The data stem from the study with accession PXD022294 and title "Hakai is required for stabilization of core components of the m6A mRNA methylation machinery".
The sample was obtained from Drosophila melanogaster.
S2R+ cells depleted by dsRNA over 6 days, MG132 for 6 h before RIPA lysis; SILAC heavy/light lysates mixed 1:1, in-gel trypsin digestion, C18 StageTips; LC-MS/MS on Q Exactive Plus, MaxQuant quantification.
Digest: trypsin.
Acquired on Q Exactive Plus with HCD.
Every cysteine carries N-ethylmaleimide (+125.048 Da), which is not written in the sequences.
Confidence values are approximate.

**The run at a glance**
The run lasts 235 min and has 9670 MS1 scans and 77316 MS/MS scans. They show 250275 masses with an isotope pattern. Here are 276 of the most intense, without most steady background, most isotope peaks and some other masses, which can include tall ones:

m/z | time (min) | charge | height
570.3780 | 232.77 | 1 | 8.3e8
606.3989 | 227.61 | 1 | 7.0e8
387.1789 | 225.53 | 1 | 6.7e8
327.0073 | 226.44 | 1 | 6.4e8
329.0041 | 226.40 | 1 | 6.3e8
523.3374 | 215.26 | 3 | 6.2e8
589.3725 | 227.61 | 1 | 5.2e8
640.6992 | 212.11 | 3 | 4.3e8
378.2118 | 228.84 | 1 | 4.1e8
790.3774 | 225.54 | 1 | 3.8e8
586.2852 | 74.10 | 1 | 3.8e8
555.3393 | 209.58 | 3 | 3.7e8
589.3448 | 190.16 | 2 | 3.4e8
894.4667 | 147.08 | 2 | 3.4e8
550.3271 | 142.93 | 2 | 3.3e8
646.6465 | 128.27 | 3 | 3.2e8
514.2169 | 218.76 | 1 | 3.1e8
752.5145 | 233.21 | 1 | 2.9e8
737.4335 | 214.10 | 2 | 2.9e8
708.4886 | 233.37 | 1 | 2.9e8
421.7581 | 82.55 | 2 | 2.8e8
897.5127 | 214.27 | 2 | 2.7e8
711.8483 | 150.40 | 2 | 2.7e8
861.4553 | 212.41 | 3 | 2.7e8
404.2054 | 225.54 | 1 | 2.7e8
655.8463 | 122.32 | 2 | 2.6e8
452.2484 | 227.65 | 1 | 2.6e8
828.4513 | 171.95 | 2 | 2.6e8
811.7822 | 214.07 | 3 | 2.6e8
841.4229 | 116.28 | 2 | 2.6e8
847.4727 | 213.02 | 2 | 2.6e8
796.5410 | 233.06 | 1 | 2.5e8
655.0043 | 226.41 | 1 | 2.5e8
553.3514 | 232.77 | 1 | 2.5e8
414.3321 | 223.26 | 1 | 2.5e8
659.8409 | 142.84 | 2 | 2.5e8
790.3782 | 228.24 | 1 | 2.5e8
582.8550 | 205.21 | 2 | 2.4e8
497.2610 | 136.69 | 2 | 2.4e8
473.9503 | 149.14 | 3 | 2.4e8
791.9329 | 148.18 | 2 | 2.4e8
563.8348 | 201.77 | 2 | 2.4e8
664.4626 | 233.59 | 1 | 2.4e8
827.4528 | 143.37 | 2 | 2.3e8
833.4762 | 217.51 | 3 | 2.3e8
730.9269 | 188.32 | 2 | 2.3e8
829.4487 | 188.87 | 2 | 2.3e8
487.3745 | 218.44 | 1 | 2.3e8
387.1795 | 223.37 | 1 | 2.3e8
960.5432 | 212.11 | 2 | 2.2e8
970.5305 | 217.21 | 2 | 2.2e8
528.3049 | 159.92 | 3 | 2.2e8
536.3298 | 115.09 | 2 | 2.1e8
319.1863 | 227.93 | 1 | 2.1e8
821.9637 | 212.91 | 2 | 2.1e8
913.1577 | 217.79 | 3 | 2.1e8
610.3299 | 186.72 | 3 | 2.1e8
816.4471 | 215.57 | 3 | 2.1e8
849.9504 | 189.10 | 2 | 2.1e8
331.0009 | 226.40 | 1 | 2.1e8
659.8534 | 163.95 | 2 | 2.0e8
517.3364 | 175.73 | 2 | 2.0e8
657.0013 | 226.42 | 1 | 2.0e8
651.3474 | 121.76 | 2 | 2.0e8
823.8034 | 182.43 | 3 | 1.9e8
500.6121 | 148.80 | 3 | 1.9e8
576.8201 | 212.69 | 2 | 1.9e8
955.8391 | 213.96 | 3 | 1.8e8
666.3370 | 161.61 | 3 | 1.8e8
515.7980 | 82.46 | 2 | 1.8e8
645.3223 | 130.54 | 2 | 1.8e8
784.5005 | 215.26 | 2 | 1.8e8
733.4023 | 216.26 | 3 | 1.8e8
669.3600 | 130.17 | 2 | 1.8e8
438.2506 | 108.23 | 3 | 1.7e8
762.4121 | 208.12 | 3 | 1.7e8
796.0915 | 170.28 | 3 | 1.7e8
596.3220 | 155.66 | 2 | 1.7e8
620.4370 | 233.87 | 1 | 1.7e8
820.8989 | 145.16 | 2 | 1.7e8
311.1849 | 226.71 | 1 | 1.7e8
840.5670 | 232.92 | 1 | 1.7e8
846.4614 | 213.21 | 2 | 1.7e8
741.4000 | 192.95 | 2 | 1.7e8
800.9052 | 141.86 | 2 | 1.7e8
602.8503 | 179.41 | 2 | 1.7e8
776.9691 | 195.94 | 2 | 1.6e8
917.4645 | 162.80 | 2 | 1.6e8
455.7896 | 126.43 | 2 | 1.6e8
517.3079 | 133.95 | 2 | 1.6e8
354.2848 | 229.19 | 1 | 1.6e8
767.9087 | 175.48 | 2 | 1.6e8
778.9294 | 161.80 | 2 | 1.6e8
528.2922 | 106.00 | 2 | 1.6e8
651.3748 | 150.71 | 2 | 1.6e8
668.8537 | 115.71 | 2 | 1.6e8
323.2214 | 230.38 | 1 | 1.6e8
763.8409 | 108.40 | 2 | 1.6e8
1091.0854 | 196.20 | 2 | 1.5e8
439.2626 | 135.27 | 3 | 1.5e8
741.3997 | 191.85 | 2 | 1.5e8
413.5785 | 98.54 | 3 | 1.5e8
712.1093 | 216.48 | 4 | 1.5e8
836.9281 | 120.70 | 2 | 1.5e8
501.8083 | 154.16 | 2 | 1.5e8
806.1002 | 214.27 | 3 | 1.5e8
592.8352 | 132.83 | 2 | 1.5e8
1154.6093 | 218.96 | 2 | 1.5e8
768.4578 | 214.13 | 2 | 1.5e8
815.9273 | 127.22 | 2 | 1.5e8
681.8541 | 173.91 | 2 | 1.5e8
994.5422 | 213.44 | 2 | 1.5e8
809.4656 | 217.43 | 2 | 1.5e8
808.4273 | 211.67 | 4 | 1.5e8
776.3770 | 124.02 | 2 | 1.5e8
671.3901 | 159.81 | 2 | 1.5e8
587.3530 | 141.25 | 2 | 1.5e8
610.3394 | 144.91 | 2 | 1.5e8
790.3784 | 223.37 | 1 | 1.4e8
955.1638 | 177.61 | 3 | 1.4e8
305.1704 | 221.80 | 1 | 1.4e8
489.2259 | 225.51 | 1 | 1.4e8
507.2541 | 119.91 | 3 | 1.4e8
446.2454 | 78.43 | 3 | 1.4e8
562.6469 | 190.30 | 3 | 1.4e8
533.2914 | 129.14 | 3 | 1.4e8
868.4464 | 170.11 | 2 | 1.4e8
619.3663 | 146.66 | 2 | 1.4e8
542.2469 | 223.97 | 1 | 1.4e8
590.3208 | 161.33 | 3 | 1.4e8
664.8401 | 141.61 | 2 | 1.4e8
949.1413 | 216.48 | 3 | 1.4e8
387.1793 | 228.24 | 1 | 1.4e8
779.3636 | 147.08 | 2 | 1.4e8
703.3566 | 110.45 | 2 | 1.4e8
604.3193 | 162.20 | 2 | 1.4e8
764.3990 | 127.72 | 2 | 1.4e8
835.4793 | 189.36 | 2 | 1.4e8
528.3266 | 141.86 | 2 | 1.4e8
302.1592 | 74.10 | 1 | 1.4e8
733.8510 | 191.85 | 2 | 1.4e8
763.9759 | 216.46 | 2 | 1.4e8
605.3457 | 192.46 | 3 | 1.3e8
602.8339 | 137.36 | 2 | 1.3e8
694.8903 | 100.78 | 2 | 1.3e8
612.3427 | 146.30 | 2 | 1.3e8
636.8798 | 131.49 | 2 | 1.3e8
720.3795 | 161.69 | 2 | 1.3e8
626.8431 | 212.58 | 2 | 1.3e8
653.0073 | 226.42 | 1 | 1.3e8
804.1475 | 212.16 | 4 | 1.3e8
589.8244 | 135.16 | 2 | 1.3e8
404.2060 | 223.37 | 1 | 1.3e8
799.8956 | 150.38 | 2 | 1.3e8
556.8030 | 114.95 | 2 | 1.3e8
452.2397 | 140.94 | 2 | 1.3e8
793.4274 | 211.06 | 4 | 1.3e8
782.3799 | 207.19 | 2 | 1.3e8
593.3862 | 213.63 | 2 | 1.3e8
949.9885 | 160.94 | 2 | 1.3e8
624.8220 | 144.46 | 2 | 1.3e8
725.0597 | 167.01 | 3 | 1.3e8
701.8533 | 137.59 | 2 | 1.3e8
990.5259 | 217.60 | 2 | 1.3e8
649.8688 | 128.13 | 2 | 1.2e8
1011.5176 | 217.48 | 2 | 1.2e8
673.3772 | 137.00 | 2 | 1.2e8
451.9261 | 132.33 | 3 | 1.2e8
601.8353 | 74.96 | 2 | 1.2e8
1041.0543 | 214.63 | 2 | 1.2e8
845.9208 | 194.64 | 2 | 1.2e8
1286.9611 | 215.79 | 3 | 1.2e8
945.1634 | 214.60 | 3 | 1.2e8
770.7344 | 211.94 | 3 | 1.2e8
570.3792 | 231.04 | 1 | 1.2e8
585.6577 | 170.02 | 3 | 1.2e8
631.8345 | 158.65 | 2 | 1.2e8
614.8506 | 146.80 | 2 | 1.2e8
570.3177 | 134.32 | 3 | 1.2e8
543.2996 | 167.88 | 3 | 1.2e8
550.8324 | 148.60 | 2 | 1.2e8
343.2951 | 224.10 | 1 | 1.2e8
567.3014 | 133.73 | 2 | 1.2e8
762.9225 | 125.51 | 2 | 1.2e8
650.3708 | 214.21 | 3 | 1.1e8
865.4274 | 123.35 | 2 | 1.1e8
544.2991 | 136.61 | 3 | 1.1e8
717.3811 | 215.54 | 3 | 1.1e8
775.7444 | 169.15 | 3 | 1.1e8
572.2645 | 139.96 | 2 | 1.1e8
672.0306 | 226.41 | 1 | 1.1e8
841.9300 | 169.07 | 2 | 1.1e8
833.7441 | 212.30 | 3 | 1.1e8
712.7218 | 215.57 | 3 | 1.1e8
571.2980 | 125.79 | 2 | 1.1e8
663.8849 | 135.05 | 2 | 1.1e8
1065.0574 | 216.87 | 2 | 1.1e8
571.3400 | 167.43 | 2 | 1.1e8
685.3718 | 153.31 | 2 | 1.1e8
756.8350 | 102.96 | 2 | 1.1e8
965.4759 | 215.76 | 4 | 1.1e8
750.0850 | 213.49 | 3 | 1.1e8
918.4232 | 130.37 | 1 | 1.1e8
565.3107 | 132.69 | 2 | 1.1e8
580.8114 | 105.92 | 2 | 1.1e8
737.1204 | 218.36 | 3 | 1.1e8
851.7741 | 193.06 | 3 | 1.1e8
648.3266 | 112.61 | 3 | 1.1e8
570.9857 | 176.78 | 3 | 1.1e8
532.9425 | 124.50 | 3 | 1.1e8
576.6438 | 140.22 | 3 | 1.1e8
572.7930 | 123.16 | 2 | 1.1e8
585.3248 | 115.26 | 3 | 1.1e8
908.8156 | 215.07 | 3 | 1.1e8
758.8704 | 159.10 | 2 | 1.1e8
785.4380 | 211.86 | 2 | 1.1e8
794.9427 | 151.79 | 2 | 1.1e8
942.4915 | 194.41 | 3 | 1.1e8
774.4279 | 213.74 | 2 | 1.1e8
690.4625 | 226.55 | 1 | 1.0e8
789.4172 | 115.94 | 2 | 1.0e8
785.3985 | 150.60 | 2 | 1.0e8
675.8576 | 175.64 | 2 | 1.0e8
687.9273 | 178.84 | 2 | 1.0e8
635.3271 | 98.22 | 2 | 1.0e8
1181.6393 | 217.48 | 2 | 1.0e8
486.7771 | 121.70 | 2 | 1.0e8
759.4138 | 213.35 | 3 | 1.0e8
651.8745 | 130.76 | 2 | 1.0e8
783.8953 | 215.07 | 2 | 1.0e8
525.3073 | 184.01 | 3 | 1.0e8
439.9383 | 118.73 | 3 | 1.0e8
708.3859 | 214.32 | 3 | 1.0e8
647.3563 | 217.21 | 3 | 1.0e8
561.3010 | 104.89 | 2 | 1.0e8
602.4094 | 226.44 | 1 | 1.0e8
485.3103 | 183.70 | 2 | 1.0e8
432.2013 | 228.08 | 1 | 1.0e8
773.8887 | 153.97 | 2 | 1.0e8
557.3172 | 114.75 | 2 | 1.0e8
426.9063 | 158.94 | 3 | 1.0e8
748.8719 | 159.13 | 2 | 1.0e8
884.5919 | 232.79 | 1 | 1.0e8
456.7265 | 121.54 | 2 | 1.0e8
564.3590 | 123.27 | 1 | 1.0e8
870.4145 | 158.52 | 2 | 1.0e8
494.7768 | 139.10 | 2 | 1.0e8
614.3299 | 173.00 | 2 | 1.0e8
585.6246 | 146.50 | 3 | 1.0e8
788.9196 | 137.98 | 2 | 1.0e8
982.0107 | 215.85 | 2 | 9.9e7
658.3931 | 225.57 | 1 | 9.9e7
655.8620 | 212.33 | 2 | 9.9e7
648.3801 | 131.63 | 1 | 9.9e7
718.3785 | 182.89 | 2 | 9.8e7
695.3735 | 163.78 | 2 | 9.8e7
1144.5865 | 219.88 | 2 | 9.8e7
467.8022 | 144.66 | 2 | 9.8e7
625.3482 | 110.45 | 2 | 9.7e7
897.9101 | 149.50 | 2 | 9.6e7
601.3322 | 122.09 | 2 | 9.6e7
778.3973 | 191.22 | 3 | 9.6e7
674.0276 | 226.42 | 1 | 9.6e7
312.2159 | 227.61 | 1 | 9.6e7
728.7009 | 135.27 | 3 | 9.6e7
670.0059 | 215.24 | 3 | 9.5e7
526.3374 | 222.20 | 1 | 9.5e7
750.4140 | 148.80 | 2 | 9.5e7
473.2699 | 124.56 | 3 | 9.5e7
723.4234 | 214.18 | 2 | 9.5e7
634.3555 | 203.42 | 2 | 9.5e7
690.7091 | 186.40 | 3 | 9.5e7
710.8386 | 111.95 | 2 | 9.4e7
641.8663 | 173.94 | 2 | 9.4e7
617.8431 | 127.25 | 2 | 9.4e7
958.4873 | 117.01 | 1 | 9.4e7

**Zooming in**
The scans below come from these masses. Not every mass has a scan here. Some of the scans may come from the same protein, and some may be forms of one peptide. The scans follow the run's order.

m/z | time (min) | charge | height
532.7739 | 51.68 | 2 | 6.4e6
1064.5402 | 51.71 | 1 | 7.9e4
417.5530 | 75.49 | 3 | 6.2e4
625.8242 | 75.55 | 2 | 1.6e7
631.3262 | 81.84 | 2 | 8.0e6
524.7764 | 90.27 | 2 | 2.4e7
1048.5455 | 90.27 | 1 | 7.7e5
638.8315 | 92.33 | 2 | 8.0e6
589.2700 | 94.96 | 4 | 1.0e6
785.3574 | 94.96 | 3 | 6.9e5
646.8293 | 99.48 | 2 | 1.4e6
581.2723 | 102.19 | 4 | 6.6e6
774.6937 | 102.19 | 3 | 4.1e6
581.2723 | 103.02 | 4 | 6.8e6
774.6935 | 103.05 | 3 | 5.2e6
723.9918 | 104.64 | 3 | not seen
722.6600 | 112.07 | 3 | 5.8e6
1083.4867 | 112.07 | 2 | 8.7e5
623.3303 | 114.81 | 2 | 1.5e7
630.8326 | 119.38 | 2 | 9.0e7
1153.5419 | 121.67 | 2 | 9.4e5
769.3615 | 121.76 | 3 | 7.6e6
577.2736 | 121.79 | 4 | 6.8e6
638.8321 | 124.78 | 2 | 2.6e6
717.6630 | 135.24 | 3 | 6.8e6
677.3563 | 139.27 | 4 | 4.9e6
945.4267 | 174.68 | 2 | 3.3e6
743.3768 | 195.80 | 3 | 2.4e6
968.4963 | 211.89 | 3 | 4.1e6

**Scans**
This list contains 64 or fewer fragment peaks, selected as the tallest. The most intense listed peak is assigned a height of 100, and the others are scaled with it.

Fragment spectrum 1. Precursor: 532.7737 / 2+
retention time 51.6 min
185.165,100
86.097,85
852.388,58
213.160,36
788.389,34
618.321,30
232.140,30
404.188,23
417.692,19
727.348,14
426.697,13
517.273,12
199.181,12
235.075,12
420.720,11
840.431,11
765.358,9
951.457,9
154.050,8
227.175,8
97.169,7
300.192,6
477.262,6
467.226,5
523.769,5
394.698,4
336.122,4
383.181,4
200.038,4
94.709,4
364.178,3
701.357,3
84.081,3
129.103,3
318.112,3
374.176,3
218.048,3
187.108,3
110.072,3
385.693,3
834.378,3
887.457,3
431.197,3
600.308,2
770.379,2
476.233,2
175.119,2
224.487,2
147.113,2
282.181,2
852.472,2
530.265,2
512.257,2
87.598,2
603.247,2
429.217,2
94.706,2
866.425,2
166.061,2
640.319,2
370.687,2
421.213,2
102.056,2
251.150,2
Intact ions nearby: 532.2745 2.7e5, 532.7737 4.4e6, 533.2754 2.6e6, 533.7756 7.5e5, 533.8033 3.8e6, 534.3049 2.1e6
Putative IDs:
#1 IVSM(ox)TIGDGR 0.99
Peak identities:
mz,ion
86.097,imm L/I
175.119,y(1)
185.165,a(2)
187.108,internal VS
213.160,b(2)
232.140,y(2)
235.075,internal SM(ox)
282.181,b(3)-H2O
300.192,b(3)
318.112,internal SM(ox)T-H2O
336.122,internal SM(ox)T
374.176,y(7)-H2O++
383.181,y(7)++
394.698,y(8)-CH4SO++
404.188,y(4)
417.692,y(8)-H2O++
426.697,y(8)++
429.217,b(4)-H2O
467.226,y(9)-H2O++
476.233,y(9)++
517.273,y(5)
523.769,p-H2O++
530.265,b(5)-H2O
600.308,y(6)-H2O
618.321,y(6)
701.357,y(7)-CH4SO
765.358,y(7)
788.389,y(8)-CH4SO
834.378,y(8)-H2O
852.388,y(8)
887.457,y(9)-CH4SO
951.457,y(9)

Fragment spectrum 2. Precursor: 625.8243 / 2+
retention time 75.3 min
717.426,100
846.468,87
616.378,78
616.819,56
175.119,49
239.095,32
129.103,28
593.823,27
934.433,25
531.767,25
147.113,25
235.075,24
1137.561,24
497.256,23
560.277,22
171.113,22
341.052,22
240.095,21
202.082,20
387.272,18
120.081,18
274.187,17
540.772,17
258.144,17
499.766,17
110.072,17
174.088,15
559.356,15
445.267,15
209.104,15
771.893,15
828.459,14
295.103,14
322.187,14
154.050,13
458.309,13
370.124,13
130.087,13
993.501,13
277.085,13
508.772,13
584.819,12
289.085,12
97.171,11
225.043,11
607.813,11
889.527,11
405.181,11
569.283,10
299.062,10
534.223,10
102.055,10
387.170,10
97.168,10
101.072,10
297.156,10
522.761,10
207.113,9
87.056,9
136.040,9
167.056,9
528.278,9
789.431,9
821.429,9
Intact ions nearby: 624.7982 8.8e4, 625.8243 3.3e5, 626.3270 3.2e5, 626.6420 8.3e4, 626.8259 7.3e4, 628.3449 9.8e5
Putative IDs:
#1 LGSM(ox)ETGTALVR 0.99
Peak identities:
mz,ion
102.055,imm E
171.113,b(2)
175.119,y(1)
235.075,internal SM(ox)
258.144,b(3)
274.187,y(2)
277.085,internal M(ox)E
387.170,b(4)-H2O
387.272,y(3)
405.181,b(4)
458.309,y(4)
497.256,y(9)++
508.772,y(10)-CH4SO++
531.767,y(10)-H2O++
534.223,b(5)
540.772,y(10)++
559.356,y(5)
560.277,y(11)-H2O++
569.283,y(11)++
593.823,p-CH4SO++
616.378,y(6)
616.819,p-H2O++
717.426,y(7)
828.459,y(8)-H2O
846.468,y(8)
993.501,y(9)
1137.561,y(11)

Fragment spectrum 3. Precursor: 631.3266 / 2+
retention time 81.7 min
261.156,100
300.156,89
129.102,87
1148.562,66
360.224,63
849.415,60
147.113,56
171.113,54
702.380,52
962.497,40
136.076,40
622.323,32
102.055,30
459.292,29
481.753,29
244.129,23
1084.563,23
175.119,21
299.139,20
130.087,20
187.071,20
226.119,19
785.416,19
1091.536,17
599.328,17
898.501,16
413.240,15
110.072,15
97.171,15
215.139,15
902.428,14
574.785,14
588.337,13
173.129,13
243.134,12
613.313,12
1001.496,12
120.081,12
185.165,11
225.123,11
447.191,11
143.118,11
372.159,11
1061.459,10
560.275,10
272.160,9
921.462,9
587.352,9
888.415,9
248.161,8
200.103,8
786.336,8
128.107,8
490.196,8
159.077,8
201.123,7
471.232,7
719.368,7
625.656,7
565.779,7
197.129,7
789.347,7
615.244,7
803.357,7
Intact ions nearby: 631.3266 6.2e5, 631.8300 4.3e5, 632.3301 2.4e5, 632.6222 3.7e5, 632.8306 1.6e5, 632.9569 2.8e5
Putative IDs:
#1 IGELM(ox)NEVVNK 0.99
Peak identities:
mz,ion
102.055,imm E
129.102,y(1)-H2O
130.087,y(1)-NH3
143.118,a(2)
147.113,y(1)
159.077,internal GE-CO
171.113,b(2)
187.071,internal GE
215.139,internal EL-CO
225.123,internal EL-H2O
243.134,internal EL
244.129,y(2)-NH3
261.156,y(2)
272.160,a(3)
300.156,b(3)
360.224,y(3)
413.240,b(4)
447.191,internal GELM(ox)
459.292,y(4)
481.753,y(8)++
490.196,internal M(ox)NEV
560.275,b(5)
565.779,y(10)-H2O++
574.785,y(10)++
588.337,y(5)
599.328,p-CH4SO++
622.323,p-H2O++
702.380,y(6)
785.416,y(7)-CH4SO
786.336,b(7)-NH3
803.357,b(7)
849.415,y(7)
898.501,y(8)-CH4SO
902.428,b(8)
962.497,y(8)
1001.496,b(9)
1084.563,y(10)-CH4SO
1091.536,y(9)
1148.562,y(10)

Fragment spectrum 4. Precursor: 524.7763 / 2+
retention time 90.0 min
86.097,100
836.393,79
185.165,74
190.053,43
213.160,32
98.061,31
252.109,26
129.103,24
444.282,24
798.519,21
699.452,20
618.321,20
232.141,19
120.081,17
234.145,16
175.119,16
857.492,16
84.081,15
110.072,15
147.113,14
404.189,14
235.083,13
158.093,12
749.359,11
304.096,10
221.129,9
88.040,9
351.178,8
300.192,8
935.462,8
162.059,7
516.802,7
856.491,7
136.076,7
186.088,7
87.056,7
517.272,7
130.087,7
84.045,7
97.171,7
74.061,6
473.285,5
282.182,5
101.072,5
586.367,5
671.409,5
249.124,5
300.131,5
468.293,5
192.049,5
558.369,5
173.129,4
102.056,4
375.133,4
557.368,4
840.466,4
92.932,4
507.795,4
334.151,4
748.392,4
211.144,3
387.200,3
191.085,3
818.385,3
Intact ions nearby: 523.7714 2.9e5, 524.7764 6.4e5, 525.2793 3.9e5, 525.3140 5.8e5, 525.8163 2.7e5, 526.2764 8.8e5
Relative to scan 1, this peptide measures about 15.99 Da lighter. The peaks in common include that scan's b(2), b(3), y(1), y(2), y(4), y(5) and y(6). Shifted by that mass: that scan's y(7) to 749.359, y(8) to 836.393, y(9) to 935.462.
Putative IDs:
#1 IVSMTIGDGR 0.99
Peak identities:
mz,ion
74.061,imm T
86.097,imm L/I
88.040,imm D
158.093,y(1)-NH3
175.119,y(1)
185.165,a(2)
213.160,b(2)
232.141,y(2)
282.182,b(3)-H2O
300.192,b(3)
404.189,y(4)
517.272,y(5)
618.321,y(6)
749.359,y(7)
818.385,y(8)-H2O
836.393,y(8)
935.462,y(9)
Apparently also in the isolation window: NHVLLNLAR/2 at m/z 525.31, with b(2) 252.109, b(3) 351.178, y(4) 473.285, y(5) 586.367, y(6) 699.452, y(7) 798.519

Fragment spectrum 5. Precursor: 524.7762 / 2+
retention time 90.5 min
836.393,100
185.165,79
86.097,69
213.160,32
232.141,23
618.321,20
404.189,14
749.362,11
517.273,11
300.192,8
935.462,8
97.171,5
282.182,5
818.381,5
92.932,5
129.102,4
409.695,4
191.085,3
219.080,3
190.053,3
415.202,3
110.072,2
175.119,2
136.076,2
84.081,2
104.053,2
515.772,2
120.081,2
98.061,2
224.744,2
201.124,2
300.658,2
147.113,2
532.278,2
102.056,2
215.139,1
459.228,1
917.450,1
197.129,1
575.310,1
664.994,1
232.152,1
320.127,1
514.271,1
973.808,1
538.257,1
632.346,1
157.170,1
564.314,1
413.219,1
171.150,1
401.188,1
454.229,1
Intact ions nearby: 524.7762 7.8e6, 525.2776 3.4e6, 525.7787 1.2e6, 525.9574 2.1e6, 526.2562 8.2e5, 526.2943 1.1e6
The same precursor as scan 4 and at about the same time. Recurring here: that scan's y(1), y(2), y(4), y(5), y(6), y(7), y(8) and y(9).
Putative IDs:
#1 IVSMTIGDGR 0.99
Peak identities:
mz,ion
86.097,imm L/I
104.053,imm M
175.119,y(1)
185.165,a(2)
191.085,internal SM-CO
197.129,internal TI-H2O
213.160,b(2)
215.139,internal TI
219.080,internal SM
232.141,y(2)
282.182,b(3)-H2O
300.192,b(3)
300.658,y(6)-H2O++
320.127,internal SMT
404.189,y(4)
409.695,y(8)-H2O++
413.219,b(4)-H2O
459.228,y(9)-H2O++
514.271,b(5)-H2O
515.772,p-H2O++
517.273,y(5)
532.278,b(5)
618.321,y(6)
749.362,y(7)
818.381,y(8)-H2O
836.393,y(8)
917.450,y(9)-H2O
935.462,y(9)

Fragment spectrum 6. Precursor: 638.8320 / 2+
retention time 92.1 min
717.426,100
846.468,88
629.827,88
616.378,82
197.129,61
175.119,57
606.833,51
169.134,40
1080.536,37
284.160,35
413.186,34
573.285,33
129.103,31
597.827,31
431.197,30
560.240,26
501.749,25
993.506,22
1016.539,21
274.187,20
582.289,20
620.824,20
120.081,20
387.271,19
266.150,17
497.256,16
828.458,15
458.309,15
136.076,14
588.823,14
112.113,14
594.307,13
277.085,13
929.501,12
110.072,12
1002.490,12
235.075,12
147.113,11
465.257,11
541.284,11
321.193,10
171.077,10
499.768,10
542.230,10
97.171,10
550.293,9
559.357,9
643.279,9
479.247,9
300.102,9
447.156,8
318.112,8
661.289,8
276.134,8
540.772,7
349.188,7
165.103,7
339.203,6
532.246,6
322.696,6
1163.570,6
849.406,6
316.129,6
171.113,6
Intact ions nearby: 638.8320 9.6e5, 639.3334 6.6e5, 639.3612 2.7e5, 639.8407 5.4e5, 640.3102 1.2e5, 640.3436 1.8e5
Putative IDs: no peptide assigned

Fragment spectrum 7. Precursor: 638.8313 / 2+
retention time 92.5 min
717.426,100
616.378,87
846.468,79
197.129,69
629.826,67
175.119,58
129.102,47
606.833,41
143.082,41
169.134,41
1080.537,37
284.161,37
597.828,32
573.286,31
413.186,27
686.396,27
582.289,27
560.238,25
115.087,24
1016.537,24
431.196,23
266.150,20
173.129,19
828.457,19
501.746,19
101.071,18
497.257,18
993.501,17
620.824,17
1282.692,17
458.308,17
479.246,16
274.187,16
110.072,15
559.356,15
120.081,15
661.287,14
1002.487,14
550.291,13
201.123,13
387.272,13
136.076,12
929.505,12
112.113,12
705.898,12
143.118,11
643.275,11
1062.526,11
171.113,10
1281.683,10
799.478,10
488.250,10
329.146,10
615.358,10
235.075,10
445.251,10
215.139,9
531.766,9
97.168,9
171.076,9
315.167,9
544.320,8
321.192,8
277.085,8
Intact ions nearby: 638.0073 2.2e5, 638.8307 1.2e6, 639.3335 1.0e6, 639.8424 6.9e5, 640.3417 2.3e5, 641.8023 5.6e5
Compared with scan 2, the neutral mass is about 26.01 Da heavier. Recurring here: scan 2's y(3), y(4), y(5), y(6), y(7), y(8), y(9) and y(9)++. Shifted by that mass: scan 2's b(2) to 197.129, b(3) to 284.161, b(4) to 431.196, b(5) to 560.238.
Putative IDs:
#1 (+26)-LGSM(ox)ETGTALVR 0.80
#2 anything else 0.20
Peak identities:
mz,ion
112.113,a(1)
169.134,a(2)
175.119,y(1)
197.129,b(2)
235.075,internal SM(ox)
266.150,b(3)-H2O
274.187,y(2)
277.085,internal M(ox)E
284.161,b(3)
387.272,y(3)
413.186,b(4)-H2O
431.196,b(4)
458.308,y(4)
488.250,y(9)-H2O++
497.257,y(9)++
531.766,y(10)-H2O++
559.356,y(5)
560.238,b(5)
606.833,p-CH4SO++
616.378,y(6)
629.826,p-H2O++
643.275,b(6)-H2O
661.287,b(6)
717.426,y(7)
828.457,y(8)-H2O
846.468,y(8)
929.505,y(9)-CH4SO
993.501,y(9)
1016.537,y(10)-CH4SO
1062.526,y(10)-H2O
1080.537,y(10)

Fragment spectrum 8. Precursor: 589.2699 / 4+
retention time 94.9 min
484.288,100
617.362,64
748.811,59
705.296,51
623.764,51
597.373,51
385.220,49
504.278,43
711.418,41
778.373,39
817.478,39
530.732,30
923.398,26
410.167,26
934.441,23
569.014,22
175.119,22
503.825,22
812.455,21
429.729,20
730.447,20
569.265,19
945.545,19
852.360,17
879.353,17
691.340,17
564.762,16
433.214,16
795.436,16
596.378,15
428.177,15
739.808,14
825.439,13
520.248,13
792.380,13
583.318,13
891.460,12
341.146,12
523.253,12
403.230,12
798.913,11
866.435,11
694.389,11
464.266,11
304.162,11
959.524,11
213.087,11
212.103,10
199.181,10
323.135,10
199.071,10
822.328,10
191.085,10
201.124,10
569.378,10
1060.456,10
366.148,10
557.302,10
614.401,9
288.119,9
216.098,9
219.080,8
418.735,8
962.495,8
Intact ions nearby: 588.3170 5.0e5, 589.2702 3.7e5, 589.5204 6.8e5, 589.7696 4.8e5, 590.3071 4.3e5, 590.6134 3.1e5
Putative IDs:
#1 RIDVINM(ox)SYGEHANW(diox)SNSGR 0.90
Peak identities:
mz,ion
175.119,y(1)
385.220,b(3)
429.729,b(7)++
433.214,y(4)
484.288,b(4)
520.248,y(5)
530.732,y(9)++
569.378,a(5)
597.373,b(5)
623.764,y(11)++
694.389,b(6)-NH3
705.296,y(12)++
711.418,b(6)
739.808,y(13)-H2O++
748.811,y(13)++
822.328,y(14)++
852.360,y(7)
879.353,y(15)++
923.398,y(8)
1060.456,y(9)

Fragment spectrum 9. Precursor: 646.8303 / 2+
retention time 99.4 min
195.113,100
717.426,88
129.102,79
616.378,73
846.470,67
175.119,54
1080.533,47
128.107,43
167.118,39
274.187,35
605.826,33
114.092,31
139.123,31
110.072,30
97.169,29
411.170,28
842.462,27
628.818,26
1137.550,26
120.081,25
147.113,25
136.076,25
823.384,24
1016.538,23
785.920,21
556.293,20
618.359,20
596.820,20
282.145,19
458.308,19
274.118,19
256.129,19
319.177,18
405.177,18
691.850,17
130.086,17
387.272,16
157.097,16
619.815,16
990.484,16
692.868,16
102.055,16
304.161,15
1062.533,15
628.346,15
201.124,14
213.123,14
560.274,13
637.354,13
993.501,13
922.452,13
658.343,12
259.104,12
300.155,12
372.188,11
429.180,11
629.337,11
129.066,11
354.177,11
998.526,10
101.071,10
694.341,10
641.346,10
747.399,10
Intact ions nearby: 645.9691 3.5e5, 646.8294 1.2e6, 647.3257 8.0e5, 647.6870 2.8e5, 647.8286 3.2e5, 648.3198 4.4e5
Against scan 2, the neutral mass is about 42.01 Da heavier. The peaks in common include scan 2's y(2), y(3), y(4), y(6), y(7), y(8), y(9) and y(11). Shifted by that mass: that scan's b(2) to 213.123, b(3) to 300.155.
Putative IDs:
#1 (ac)-LGSM(ox)ETGTALVR 0.80
#2 anything else 0.20
Peak identities:
mz,ion
102.055,imm E
128.107,a(1)
175.119,y(1)
195.113,b(2)-H2O
213.123,b(2)
274.187,y(2)
282.145,b(3)-H2O
300.155,b(3)
387.272,y(3)
429.180,b(4)-H2O
458.308,y(4)
560.274,y(11)-H2O++
616.378,y(6)
717.426,y(7)
846.470,y(8)
993.501,y(9)
1016.538,y(10)-CH4SO
1062.533,y(10)-H2O
1080.533,y(10)
1137.550,y(11)

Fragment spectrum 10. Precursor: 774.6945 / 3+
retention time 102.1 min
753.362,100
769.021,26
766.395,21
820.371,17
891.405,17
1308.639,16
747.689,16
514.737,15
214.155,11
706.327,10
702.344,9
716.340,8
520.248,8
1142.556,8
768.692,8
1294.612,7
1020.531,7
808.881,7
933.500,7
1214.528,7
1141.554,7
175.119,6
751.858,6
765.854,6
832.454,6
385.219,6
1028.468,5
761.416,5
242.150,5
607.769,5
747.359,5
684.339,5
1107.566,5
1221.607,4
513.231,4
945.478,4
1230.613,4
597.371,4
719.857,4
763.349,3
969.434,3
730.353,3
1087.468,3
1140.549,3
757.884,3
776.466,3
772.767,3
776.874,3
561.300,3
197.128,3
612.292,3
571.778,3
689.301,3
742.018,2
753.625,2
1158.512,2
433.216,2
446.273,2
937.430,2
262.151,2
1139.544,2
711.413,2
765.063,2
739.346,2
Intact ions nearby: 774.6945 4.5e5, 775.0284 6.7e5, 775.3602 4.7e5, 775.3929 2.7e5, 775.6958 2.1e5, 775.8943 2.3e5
Relative to scan 8, the neutral mass is about 31.99 Da lighter. The peaks in common include that scan's b(3), b(5), b(6), y(1), y(4) and y(5). Moved by the same mass, divided by the ion's charge: that scan's y(7) to 820.371, y(8) to 891.405, y(9) to 1028.468, y(9)++ to 514.737, y(11)++ to 607.769.
Putative IDs:
#1 RIDVINM(ox)SYGEHANWSNSGR 0.99
Peak identities:
mz,ion
175.119,y(1)
385.219,b(3)
433.216,y(4)
514.737,y(9)++
520.248,y(5)
597.371,b(5)
607.769,y(11)++
689.301,y(12)++
706.327,y(6)
711.413,b(6)
716.340,b(12)++
751.858,b(13)++
753.362,p-CH4SO+++
768.692,p-H2O+++
769.021,p-NH3+++
808.881,b(14)++
820.371,y(7)
891.405,y(8)
937.430,y(17)-CH4SO++
945.478,b(8)
969.434,y(17)++
1028.468,y(9)
1214.528,y(11)
1230.613,b(11)-CH4SO
1294.612,b(11)

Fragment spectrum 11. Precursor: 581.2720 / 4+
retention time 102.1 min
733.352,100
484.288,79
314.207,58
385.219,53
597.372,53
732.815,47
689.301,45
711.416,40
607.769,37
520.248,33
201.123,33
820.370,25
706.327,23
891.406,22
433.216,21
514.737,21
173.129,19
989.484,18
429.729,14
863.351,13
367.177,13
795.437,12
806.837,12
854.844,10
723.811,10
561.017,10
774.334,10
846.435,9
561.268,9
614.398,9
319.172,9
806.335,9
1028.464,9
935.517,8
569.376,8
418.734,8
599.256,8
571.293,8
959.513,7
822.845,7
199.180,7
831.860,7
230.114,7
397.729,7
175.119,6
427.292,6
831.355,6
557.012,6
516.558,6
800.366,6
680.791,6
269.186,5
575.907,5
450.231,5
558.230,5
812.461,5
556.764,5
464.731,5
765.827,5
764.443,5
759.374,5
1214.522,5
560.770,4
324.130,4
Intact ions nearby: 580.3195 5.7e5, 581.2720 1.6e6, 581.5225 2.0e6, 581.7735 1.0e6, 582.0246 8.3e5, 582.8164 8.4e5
The same neutral mass as scan 10, in a different charge state and at about the same time. Shared peaks include that scan's y(6), y(7), y(8), y(9), y(9)++, y(11), y(11)++ and y(12)++.
Putative IDs:
#1 RIDVINM(ox)SYGEHANWSNSGR 0.99
Peak identities:
mz,ion
175.119,y(1)
319.172,y(3)
324.130,internal GEH
385.219,b(3)
429.729,b(7)++
433.216,y(4)
464.731,b(8)-NH3++
484.288,b(4)
514.737,y(9)++
520.248,y(5)
569.376,a(5)
575.907,y(15)+++
597.372,b(5)
599.256,y(11)-NH3++
607.769,y(11)++
680.791,y(12)-NH3++
689.301,y(12)++
706.327,y(6)
711.416,b(6)
723.811,y(13)-H2O++
732.815,y(13)++
774.334,y(14)-CH4SO++
800.366,b(14)-NH3++
806.335,y(14)++
806.837,y(14)++ 13C
820.370,y(7)
831.355,y(15)-CH4SO++
831.860,y(15)-CH4SO++ 13C
854.844,y(15)-NH3++
863.351,y(15)++
891.406,y(8)
1028.464,y(9)
1214.522,y(11)

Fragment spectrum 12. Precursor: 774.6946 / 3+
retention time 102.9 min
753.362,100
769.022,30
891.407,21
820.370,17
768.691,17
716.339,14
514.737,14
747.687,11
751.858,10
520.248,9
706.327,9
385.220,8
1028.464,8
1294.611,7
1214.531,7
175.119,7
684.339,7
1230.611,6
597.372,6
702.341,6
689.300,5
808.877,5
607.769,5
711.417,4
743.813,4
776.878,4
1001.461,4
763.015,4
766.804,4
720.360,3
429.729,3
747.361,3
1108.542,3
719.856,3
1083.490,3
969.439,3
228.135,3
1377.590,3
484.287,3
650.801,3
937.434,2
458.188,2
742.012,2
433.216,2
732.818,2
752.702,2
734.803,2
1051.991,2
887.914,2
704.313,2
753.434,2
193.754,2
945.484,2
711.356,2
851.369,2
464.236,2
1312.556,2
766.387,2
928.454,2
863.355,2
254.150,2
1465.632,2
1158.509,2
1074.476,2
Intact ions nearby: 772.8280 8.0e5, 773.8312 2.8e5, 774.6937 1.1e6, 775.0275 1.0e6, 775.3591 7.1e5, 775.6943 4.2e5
Same precursor as scan 10. Shared peaks include that scan's y(7), y(8), y(9), y(9)++, y(11), y(11)++, y(12)++ and y(17)++.
Putative IDs:
#1 RIDVINM(ox)SYGEHANWSNSGR 0.99
Peak identities:
mz,ion
175.119,y(1)
228.135,internal IN
385.220,b(3)
429.729,b(7)++
433.216,y(4)
464.236,b(8)-H2O++
484.287,b(4)
514.737,y(9)++
520.248,y(5)
597.372,b(5)
607.769,y(11)++
689.300,y(12)++
706.327,y(6)
711.417,b(6)
716.339,b(12)++
732.818,y(13)++
751.858,b(13)++
753.362,p-CH4SO+++
768.691,p-H2O+++
769.022,p-NH3+++
808.877,b(14)++
820.370,y(7)
863.355,y(15)++
891.407,y(8)
928.454,b(8)-NH3
937.434,y(17)-CH4SO++
945.484,b(8)
969.439,y(17)++
1028.464,y(9)
1074.476,b(19)++
1083.490,y(19)++
1108.542,b(9)
1214.531,y(11)
1230.611,b(11)-CH4SO
1294.611,b(11)
1377.590,y(12)

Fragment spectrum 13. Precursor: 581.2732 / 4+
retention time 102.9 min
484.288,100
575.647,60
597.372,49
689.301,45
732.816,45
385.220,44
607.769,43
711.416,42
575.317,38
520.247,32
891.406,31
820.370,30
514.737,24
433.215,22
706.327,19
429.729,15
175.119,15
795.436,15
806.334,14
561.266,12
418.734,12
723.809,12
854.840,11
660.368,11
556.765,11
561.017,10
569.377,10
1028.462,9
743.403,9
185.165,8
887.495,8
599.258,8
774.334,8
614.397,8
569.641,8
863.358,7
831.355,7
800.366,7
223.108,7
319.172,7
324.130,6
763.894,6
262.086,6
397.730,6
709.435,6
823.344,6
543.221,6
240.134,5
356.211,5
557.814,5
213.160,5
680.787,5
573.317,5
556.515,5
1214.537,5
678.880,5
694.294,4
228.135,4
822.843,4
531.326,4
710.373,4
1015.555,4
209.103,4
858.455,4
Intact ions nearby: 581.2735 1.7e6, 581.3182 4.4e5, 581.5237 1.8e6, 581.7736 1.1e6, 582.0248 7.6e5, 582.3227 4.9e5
The same neutral mass as scan 12, in a different charge state and at about the same time. Recurring here: scan 12's y(8), y(9), y(9)++, y(11), y(11)++, y(12)++, y(13)++ and y(15)++.
Putative IDs:
#1 RIDVINM(ox)SYGEHANWSNSGR 0.99
Peak identities:
mz,ion
175.119,y(1)
185.165,internal VI-CO
209.103,internal HA
213.160,internal VI
228.135,internal IN
262.086,internal NM(ox)
319.172,y(3)
324.130,internal GEH
356.211,b(6)++
385.220,b(3)
429.729,b(7)++
433.215,y(4)
484.288,b(4)
514.737,y(9)++
520.247,y(5)
569.377,a(5)
597.372,b(5)
599.258,y(11)-NH3++
607.769,y(11)++
680.787,y(12)-NH3++
689.301,y(12)++
706.327,y(6)
711.416,b(6)
723.809,y(13)-H2O++
732.816,y(13)++
774.334,y(14)-CH4SO++
800.366,b(14)-NH3++
806.334,y(14)++
820.370,y(7)
831.355,y(15)-CH4SO++
854.840,y(15)-NH3++
858.455,b(7)
863.358,y(15)++
891.406,y(8)
1028.462,y(9)
1214.537,y(11)

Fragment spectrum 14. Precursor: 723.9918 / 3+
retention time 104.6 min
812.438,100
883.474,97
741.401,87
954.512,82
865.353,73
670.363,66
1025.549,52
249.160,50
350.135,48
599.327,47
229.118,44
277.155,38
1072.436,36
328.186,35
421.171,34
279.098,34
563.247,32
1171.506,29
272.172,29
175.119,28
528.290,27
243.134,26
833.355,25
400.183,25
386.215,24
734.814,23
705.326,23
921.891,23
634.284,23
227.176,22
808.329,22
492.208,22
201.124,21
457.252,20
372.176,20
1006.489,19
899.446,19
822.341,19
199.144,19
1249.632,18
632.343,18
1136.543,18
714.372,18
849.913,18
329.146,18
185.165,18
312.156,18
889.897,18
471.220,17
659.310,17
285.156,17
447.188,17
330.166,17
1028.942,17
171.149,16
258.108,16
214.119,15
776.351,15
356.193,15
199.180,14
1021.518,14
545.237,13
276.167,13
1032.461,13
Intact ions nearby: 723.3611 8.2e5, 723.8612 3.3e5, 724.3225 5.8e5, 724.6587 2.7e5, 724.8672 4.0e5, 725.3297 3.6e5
Putative IDs:
#1 IDVINM(ox)SYGEHANW(kyn)SNSGR 0.35
#2 anything else 0.65
Peak identities:
mz,ion
175.119,y(1)
201.124,a(2)
229.118,b(2)
328.186,b(3)
734.814,y(13)++
808.329,y(14)++
833.355,y(15)-CH4SO++
865.353,y(15)++
889.897,y(16)-CH4SO++
921.891,y(16)++
1028.942,y(18)++
1032.461,y(9)

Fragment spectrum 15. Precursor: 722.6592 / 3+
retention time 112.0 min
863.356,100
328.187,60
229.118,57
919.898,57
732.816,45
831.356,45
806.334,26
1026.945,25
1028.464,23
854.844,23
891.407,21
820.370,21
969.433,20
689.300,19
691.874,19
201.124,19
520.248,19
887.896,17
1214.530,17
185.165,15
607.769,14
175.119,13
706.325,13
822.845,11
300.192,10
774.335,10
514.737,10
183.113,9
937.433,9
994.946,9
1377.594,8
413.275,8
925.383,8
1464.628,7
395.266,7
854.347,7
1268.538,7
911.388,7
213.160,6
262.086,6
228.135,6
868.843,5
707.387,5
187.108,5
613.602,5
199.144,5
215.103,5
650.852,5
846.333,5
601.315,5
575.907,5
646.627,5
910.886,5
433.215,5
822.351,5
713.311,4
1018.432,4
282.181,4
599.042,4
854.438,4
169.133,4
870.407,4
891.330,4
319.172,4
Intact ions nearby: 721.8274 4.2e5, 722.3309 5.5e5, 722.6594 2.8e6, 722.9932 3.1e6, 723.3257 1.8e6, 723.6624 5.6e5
Relative to scan 11, the neutral mass is about 156.10 Da lighter. Recurring here: scan 11's y(9), y(9)++, y(11), y(11)++, y(12)++, y(13)++, y(14)++ and y(15)++. Moved by the same mass: scan 11's b(3) to 229.118 (b(2) here), b(4) to 328.187 (b(3) here).
Putative IDs:
#1 IDVINM(ox)SYGEHANWSNSGR 0.99
Peak identities:
mz,ion
175.119,y(1)
185.165,internal VI-CO
187.108,internal DV-CO
201.124,a(2)
213.160,internal VI
215.103,internal DV
228.135,internal IN
229.118,b(2)
262.086,internal NM(ox)
300.192,a(3)
319.172,y(3)
328.187,b(3)
433.215,y(4)
514.737,y(9)++
520.248,y(5)
607.769,y(11)++
613.602,y(16)+++
646.627,y(17)+++
689.300,y(12)++
706.325,y(6)
732.816,y(13)++
774.335,y(14)-CH4SO++
806.334,y(14)++
820.370,y(7)
831.356,y(15)-CH4SO++
854.347,y(15)-H2O++
854.844,y(15)-NH3++
863.356,y(15)++
887.896,y(16)-CH4SO++
891.407,y(8)
910.886,y(16)-H2O++
911.388,y(16)-NH3++
919.898,y(16)++
937.433,y(17)-CH4SO++
969.433,y(17)++
994.946,y(18)-CH4SO++
1018.432,y(18)-NH3++
1026.945,y(18)++
1028.464,y(9)
1214.530,y(11)
1377.594,y(12)
1464.628,y(13)

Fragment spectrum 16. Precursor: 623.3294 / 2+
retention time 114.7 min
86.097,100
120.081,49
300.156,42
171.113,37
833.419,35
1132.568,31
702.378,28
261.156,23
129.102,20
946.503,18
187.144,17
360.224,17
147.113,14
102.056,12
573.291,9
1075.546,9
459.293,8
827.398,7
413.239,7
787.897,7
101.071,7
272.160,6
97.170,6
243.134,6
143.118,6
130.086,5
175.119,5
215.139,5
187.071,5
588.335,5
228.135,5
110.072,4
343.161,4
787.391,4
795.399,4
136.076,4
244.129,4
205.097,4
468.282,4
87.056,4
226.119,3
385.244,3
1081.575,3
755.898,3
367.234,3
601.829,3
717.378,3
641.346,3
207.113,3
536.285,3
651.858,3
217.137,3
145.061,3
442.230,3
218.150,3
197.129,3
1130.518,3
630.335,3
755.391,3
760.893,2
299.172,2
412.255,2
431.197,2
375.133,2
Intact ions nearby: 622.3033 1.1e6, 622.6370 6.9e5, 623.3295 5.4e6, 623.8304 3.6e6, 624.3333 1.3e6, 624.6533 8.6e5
Relative to scan 3, this peptide measures about 15.99 Da lighter. Shared peaks include that scan's b(3), b(4), y(1), y(2), y(3), y(4), y(5) and y(6). Moved by the same mass: scan 3's y(7) to 833.419, y(8) to 946.503, y(9) to 1075.546, y(10) to 1132.568.
Putative IDs:
#1 IGELMNEVVNK 0.99
Peak identities:
mz,ion
86.097,imm L/I
87.056,imm N
102.056,imm E
129.102,y(1)-H2O
130.086,y(1)-NH3
143.118,a(2)
147.113,y(1)
171.113,b(2)
187.071,internal GE
215.139,internal EL-CO
243.134,internal EL
244.129,y(2)-NH3
261.156,y(2)
272.160,a(3)
300.156,b(3)
343.161,internal NEV
360.224,y(3)
375.133,internal MNE
385.244,a(4)
413.239,b(4)
431.197,internal GELM
442.230,internal NEVV
459.293,y(4)
588.335,y(5)
702.378,y(6)
833.419,y(7)
946.503,y(8)
1075.546,y(9)
1132.568,y(10)

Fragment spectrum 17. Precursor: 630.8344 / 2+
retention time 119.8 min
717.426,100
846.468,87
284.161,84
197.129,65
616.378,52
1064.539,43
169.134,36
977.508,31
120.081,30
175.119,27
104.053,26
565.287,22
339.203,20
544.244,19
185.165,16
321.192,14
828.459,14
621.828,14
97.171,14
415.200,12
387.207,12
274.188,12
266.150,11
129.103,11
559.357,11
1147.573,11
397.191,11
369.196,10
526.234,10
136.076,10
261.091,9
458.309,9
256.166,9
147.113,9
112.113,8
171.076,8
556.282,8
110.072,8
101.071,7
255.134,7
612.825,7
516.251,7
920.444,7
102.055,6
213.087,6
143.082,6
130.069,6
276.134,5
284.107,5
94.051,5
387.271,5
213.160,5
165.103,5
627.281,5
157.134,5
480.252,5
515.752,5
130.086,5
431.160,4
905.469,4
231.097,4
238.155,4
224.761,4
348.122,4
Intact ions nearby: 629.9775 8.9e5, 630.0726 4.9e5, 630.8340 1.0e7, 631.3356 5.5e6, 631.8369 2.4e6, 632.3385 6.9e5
Against scan 2, this peptide measures about 10.02 Da heavier. The peaks in common include scan 2's y(1), y(2), y(3), y(4), y(5), y(6), y(7) and y(8). Moved by the same mass: scan 2's b(4) to 415.200, b(5) to 544.244.
Putative IDs:
#1 (+26)-LGSMETGTALVR 0.80
#2 anything else 0.20
Peak identities:
mz,ion
102.055,imm E
104.053,imm M
112.113,a(1)
169.134,a(2)
175.119,y(1)
185.165,internal LV-CO
197.129,b(2)
213.087,internal ET-H2O
213.160,internal LV
231.097,internal ET
256.166,a(3)
261.091,internal ME
266.150,b(3)-H2O
274.188,y(2)
284.161,b(3)
348.122,internal SME
387.207,a(4)
387.271,y(3)
397.191,b(4)-H2O
415.200,b(4)
458.309,y(4)
480.252,y(9)-H2O++
516.251,a(5)
526.234,b(5)-H2O
544.244,b(5)
559.357,y(5)
616.378,y(6)
621.828,p-H2O++
627.281,b(6)-H2O
717.426,y(7)
828.459,y(8)-H2O
846.468,y(8)
977.508,y(9)
1064.539,y(10)

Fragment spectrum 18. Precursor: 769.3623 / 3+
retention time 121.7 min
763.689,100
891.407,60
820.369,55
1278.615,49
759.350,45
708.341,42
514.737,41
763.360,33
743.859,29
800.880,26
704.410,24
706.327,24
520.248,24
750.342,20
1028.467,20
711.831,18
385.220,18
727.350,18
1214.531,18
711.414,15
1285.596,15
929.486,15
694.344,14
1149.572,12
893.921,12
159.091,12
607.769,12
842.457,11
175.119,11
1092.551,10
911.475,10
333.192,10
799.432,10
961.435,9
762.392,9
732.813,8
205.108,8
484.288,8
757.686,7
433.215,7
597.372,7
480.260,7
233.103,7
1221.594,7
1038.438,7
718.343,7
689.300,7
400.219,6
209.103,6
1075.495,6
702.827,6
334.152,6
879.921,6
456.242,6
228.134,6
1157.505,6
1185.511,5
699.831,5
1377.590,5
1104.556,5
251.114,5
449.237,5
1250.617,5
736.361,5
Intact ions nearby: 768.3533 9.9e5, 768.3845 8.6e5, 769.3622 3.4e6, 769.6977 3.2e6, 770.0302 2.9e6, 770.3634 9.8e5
Compared with scan 11, the neutral mass is about 15.99 Da lighter. Shared peaks include scan 11's y(7), y(8), y(9), y(9)++, y(11), y(11)++, y(12)++ and y(13)++.
Putative IDs:
#1 RIDVINMSYGEHANWSNSGR 0.99
Peak identities:
mz,ion
159.091,imm W
175.119,y(1)
209.103,internal HA
228.134,internal IN
385.220,b(3)
433.215,y(4)
456.242,b(8)-H2O++
484.288,b(4)
514.737,y(9)++
520.248,y(5)
597.372,b(5)
607.769,y(11)++
689.300,y(12)++
699.831,b(12)-NH3++
706.327,y(6)
708.341,b(12)++
711.414,b(6)
732.813,y(13)++
743.859,b(13)++
763.360,p-H2O+++
763.689,p-NH3+++
800.880,b(14)++
820.369,y(7)
842.457,b(7)
891.407,y(8)
893.921,b(15)++
911.475,b(8)-H2O
929.486,b(8)
961.435,y(17)++
1028.467,y(9)
1075.495,y(19)++
1092.551,b(9)
1149.572,b(10)
1157.505,y(10)
1214.531,y(11)
1250.617,a(11)
1278.615,b(11)
1377.590,y(12)

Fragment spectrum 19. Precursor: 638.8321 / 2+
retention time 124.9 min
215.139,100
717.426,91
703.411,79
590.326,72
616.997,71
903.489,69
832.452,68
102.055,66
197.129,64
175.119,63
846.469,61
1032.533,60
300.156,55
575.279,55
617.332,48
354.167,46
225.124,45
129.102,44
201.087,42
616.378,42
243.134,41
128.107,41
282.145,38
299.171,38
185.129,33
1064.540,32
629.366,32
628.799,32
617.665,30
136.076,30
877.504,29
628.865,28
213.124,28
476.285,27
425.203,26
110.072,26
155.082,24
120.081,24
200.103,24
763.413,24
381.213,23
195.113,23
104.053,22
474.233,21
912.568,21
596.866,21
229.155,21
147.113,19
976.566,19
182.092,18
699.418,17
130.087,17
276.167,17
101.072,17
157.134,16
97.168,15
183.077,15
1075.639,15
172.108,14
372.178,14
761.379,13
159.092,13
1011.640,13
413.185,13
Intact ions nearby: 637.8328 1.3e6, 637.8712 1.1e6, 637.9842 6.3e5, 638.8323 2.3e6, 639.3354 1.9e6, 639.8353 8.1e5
Against scan 2, the neutral mass is about 26.02 Da heavier. The peaks in common include that scan's y(1), y(6), y(7) and y(8).
Putative IDs:
#1 (ac)-LGSMETGTALVR 0.85
#2 anything else 0.15
Peak identities:
mz,ion
102.055,imm E
104.053,imm M
128.107,a(1)
175.119,y(1)
185.129,a(2)
195.113,b(2)-H2O
213.124,b(2)
282.145,b(3)-H2O
300.156,b(3)
413.185,b(4)-H2O
616.378,y(6)
699.418,y(7)-H2O
717.426,y(7)
846.469,y(8)
1064.540,y(10)

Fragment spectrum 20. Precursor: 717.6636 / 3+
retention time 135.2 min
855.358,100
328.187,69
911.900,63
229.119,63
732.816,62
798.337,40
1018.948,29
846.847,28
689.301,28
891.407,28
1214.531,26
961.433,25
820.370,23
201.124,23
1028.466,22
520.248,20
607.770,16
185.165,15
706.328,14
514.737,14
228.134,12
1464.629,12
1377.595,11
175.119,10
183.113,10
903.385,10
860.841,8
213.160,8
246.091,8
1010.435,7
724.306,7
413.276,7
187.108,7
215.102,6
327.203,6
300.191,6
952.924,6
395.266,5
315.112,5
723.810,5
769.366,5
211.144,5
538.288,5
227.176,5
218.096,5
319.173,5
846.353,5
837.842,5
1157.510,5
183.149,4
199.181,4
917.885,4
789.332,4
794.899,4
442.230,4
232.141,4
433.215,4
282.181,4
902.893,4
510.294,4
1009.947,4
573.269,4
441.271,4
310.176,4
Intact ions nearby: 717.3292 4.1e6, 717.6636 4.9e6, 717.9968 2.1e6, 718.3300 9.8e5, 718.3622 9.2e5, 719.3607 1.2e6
Putative IDs:
#1 IDVINMSYGEHANWSNSGR isolated at M+1 0.99
Peak identities:
mz,ion
175.119,y(1)
185.165,internal VI-CO
187.108,internal DV-CO
201.124,a(2)
213.160,internal VI
215.102,internal DV
218.096,internal NM-CO
228.134,internal IN
229.119,b(2)
232.141,y(2)
246.091,internal NM
300.191,a(3)
310.176,b(3)-H2O
319.173,y(3)
327.203,internal VIN
328.187,b(3)
413.276,a(4)
433.215,y(4)
441.271,b(4)
442.230,internal DVIN
514.737,y(9)++
520.248,y(5)
538.288,b(5)-NH3
607.770,y(11)++
689.301,y(12)++
706.328,y(6)
723.810,y(13)-H2O++
724.306,y(13)-NH3++
732.816,y(13)++
789.332,y(14)-H2O++
798.337,y(14)++
820.370,y(7)
846.353,y(15)-H2O++
846.847,y(15)-NH3++
855.358,y(15)++
891.407,y(8)
902.893,y(16)-H2O++
903.385,y(16)-NH3++
911.900,y(16)++
952.924,y(17)-NH3++
961.433,y(17)++
1009.947,y(18)-H2O++
1018.948,y(18)++
1028.466,y(9)
1157.510,y(10)
1214.531,y(11)
1377.595,y(12)
1464.629,y(13)

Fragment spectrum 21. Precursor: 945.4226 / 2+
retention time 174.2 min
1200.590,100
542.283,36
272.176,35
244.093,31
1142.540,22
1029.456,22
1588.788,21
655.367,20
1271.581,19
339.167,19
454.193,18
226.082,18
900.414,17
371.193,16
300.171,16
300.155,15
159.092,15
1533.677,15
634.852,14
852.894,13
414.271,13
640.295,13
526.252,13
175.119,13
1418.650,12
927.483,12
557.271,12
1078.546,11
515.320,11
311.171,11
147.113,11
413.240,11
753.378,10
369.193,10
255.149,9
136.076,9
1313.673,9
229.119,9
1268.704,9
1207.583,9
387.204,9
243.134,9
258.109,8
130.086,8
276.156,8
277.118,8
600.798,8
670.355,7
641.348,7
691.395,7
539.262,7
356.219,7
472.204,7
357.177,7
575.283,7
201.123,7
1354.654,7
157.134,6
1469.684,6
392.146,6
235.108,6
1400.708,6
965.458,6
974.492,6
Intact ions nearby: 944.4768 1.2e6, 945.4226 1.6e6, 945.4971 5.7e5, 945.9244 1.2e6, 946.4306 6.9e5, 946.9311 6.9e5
Putative IDs:
#1 ENLDFELEM(ox)LNSYEK 0.99
Peak identities:
mz,ion
130.086,y(1)-NH3
136.076,imm Y
147.113,y(1)
226.082,b(2)-H2O
244.093,b(2)
276.156,y(2)
339.167,b(3)-H2O
357.177,b(3)
392.146,internal DFE
454.193,b(4)-H2O
472.204,b(4)
526.252,y(4)
640.295,y(5)
753.378,y(6)
900.414,y(7)
965.458,y(8)-CH4SO
1029.456,y(8)
1078.546,y(9)-CH4SO
1142.540,y(9)
1207.583,y(10)-CH4SO
1271.581,y(10)
1354.654,y(11)-CH4SO
1418.650,y(11)
1469.684,y(12)-CH4SO
1533.677,y(12)

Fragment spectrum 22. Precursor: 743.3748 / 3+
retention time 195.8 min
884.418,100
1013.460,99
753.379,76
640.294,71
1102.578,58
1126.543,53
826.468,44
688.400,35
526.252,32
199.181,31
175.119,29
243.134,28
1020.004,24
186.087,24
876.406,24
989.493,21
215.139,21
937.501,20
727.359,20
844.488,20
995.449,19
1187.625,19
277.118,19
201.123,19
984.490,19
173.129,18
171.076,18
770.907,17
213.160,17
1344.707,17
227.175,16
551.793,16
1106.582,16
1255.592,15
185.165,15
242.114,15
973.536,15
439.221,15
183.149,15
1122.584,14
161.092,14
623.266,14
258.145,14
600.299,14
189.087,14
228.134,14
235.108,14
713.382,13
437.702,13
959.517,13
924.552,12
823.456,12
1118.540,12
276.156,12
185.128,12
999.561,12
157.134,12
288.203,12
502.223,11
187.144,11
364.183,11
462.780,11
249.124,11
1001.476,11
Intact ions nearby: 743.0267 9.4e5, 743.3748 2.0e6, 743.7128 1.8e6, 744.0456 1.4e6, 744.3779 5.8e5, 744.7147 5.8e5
Compared with scan 21, the neutral mass is about 338.27 Da heavier. The peaks in common include that scan's y(2), y(4), y(5) and y(6).
Putative IDs:
#1 ILKENLDFELEMLNSYEK 0.98
Peak identities:
mz,ion
199.181,a(2)
215.139,internal EL-CO
227.175,b(2)
228.134,internal NL
243.134,internal EL
249.124,internal FE-CO
258.145,y(2)-H2O
276.156,y(2)
277.118,internal FE
439.221,y(3)
526.252,y(4)
551.793,b(9)++
623.266,y(5)-NH3
640.294,y(5)
753.379,y(6)
826.468,b(7)
884.418,y(7)
973.536,b(8)
995.449,y(8)-H2O
1001.476,y(16)++
1013.460,y(8)
1102.578,b(9)
1126.543,y(9)
1255.592,y(10)
1344.707,b(11)

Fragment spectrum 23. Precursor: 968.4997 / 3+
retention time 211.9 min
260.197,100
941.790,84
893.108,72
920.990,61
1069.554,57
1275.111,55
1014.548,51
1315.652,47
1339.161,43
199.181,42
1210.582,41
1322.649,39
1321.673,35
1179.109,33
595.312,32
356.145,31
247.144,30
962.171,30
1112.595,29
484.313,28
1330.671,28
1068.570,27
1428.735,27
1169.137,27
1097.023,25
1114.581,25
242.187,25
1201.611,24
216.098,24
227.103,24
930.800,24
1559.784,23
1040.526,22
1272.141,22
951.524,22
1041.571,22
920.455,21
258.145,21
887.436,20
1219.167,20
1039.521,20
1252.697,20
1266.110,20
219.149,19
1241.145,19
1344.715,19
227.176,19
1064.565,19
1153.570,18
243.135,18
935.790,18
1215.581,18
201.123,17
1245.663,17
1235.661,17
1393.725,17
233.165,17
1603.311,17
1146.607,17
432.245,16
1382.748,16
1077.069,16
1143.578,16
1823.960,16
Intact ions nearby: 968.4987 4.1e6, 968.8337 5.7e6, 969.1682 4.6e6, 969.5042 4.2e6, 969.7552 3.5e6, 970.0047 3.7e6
Against scan 22, the neutral mass is about 675.37 Da heavier. Shared peaks include scan 22's b(2) and b(11). Moved by the same mass: that scan's y(2) to 951.524 (y(8) here), y(3) to 1114.581 (y(9) here), y(4) to 1201.611 (y(10) here), y(5) to 1315.652 (y(11) here), y(6) to 1428.735 (y(12) here).
Putative IDs:
#1 ILKENLDFELEMLNSYEKVYGDIK 0.99
Peak identities:
mz,ion
199.181,a(2)
227.176,b(2)
242.187,y(2)-H2O
260.197,y(2)
432.245,y(4)
484.313,b(4)
595.312,y(5)
893.108,y(22)+++
930.800,y(23)+++
951.524,y(8)
1039.521,y(17)++
1097.023,y(18)++
1114.581,y(9)
1153.570,y(19)++
1201.611,y(10)
1210.582,y(20)++
1266.110,y(21)-H2O++
1275.111,y(21)++
1315.652,y(11)
1322.649,b(22)++
1339.161,y(22)++
1344.715,b(11)
1428.735,y(12)
1559.784,y(13)

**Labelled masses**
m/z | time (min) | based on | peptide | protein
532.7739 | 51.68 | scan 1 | IVSM(ox)TIGDGR | TppII
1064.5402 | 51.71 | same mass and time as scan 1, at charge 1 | IVSM(ox)TIGDGR | TppII
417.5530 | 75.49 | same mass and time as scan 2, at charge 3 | LGSM(ox)ETGTALVR | TppII
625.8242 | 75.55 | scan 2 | LGSM(ox)ETGTALVR | TppII
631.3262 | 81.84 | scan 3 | IGELM(ox)NEVVNK | TppII
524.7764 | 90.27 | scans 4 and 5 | IVSMTIGDGR | TppII
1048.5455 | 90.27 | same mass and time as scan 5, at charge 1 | IVSMTIGDGR | TppII
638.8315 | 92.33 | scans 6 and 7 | (+26)-LGSM(ox)ETGTALVR (uncertain) | TppII, if the peptide is right
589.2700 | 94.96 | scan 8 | RIDVINM(ox)SYGEHANW(diox)SNSGR | TppII
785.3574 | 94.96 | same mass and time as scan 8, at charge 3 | RIDVINM(ox)SYGEHANW(diox)SNSGR | TppII
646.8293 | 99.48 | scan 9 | (ac)-LGSM(ox)ETGTALVR (uncertain) | TppII, if the peptide is right
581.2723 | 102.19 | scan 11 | RIDVINM(ox)SYGEHANWSNSGR | TppII
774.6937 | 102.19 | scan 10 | RIDVINM(ox)SYGEHANWSNSGR | TppII
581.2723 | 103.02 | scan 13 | RIDVINM(ox)SYGEHANWSNSGR | TppII
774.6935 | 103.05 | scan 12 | RIDVINM(ox)SYGEHANWSNSGR | TppII
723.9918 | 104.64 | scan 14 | IDVINM(ox)SYGEHANW(kyn)SNSGR (only a guess) | TppII, if the peptide is right
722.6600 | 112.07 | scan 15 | IDVINM(ox)SYGEHANWSNSGR | TppII
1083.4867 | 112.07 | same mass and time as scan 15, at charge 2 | IDVINM(ox)SYGEHANWSNSGR | TppII
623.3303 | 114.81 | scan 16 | IGELMNEVVNK | TppII
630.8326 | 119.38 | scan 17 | (+26)-LGSMETGTALVR (uncertain) | TppII, if the peptide is right
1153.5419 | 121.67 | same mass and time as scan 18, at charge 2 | RIDVINMSYGEHANWSNSGR | TppII
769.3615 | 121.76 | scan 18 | RIDVINMSYGEHANWSNSGR | TppII
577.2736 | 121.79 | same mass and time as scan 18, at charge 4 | RIDVINMSYGEHANWSNSGR | TppII
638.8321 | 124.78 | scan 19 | (ac)-LGSMETGTALVR | TppII
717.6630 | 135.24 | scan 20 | IDVINMSYGEHANWSNSGR isolated at M+1 | TppII
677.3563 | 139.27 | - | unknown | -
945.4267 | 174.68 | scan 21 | ENLDFELEM(ox)LNSYEK | TppII
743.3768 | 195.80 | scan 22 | ILKENLDFELEMLNSYEK | TppII
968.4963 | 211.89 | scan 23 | ILKENLDFELEMLNSYEKVYGDIK | TppII

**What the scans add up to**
- Scans 1, 2, 3, 4, 5, 8, 10, 11, 12, 13, 15, 16, 18, 19, 20, 21, 22 and 23: 8 peptides of Tripeptidyl-peptidase 2 (TppII, Q9V6K1). These scans cover residues 266-289, 385-406 and 420-450 of its 1441 residues. Scans 7, 9, 14 and 17 may belong here too.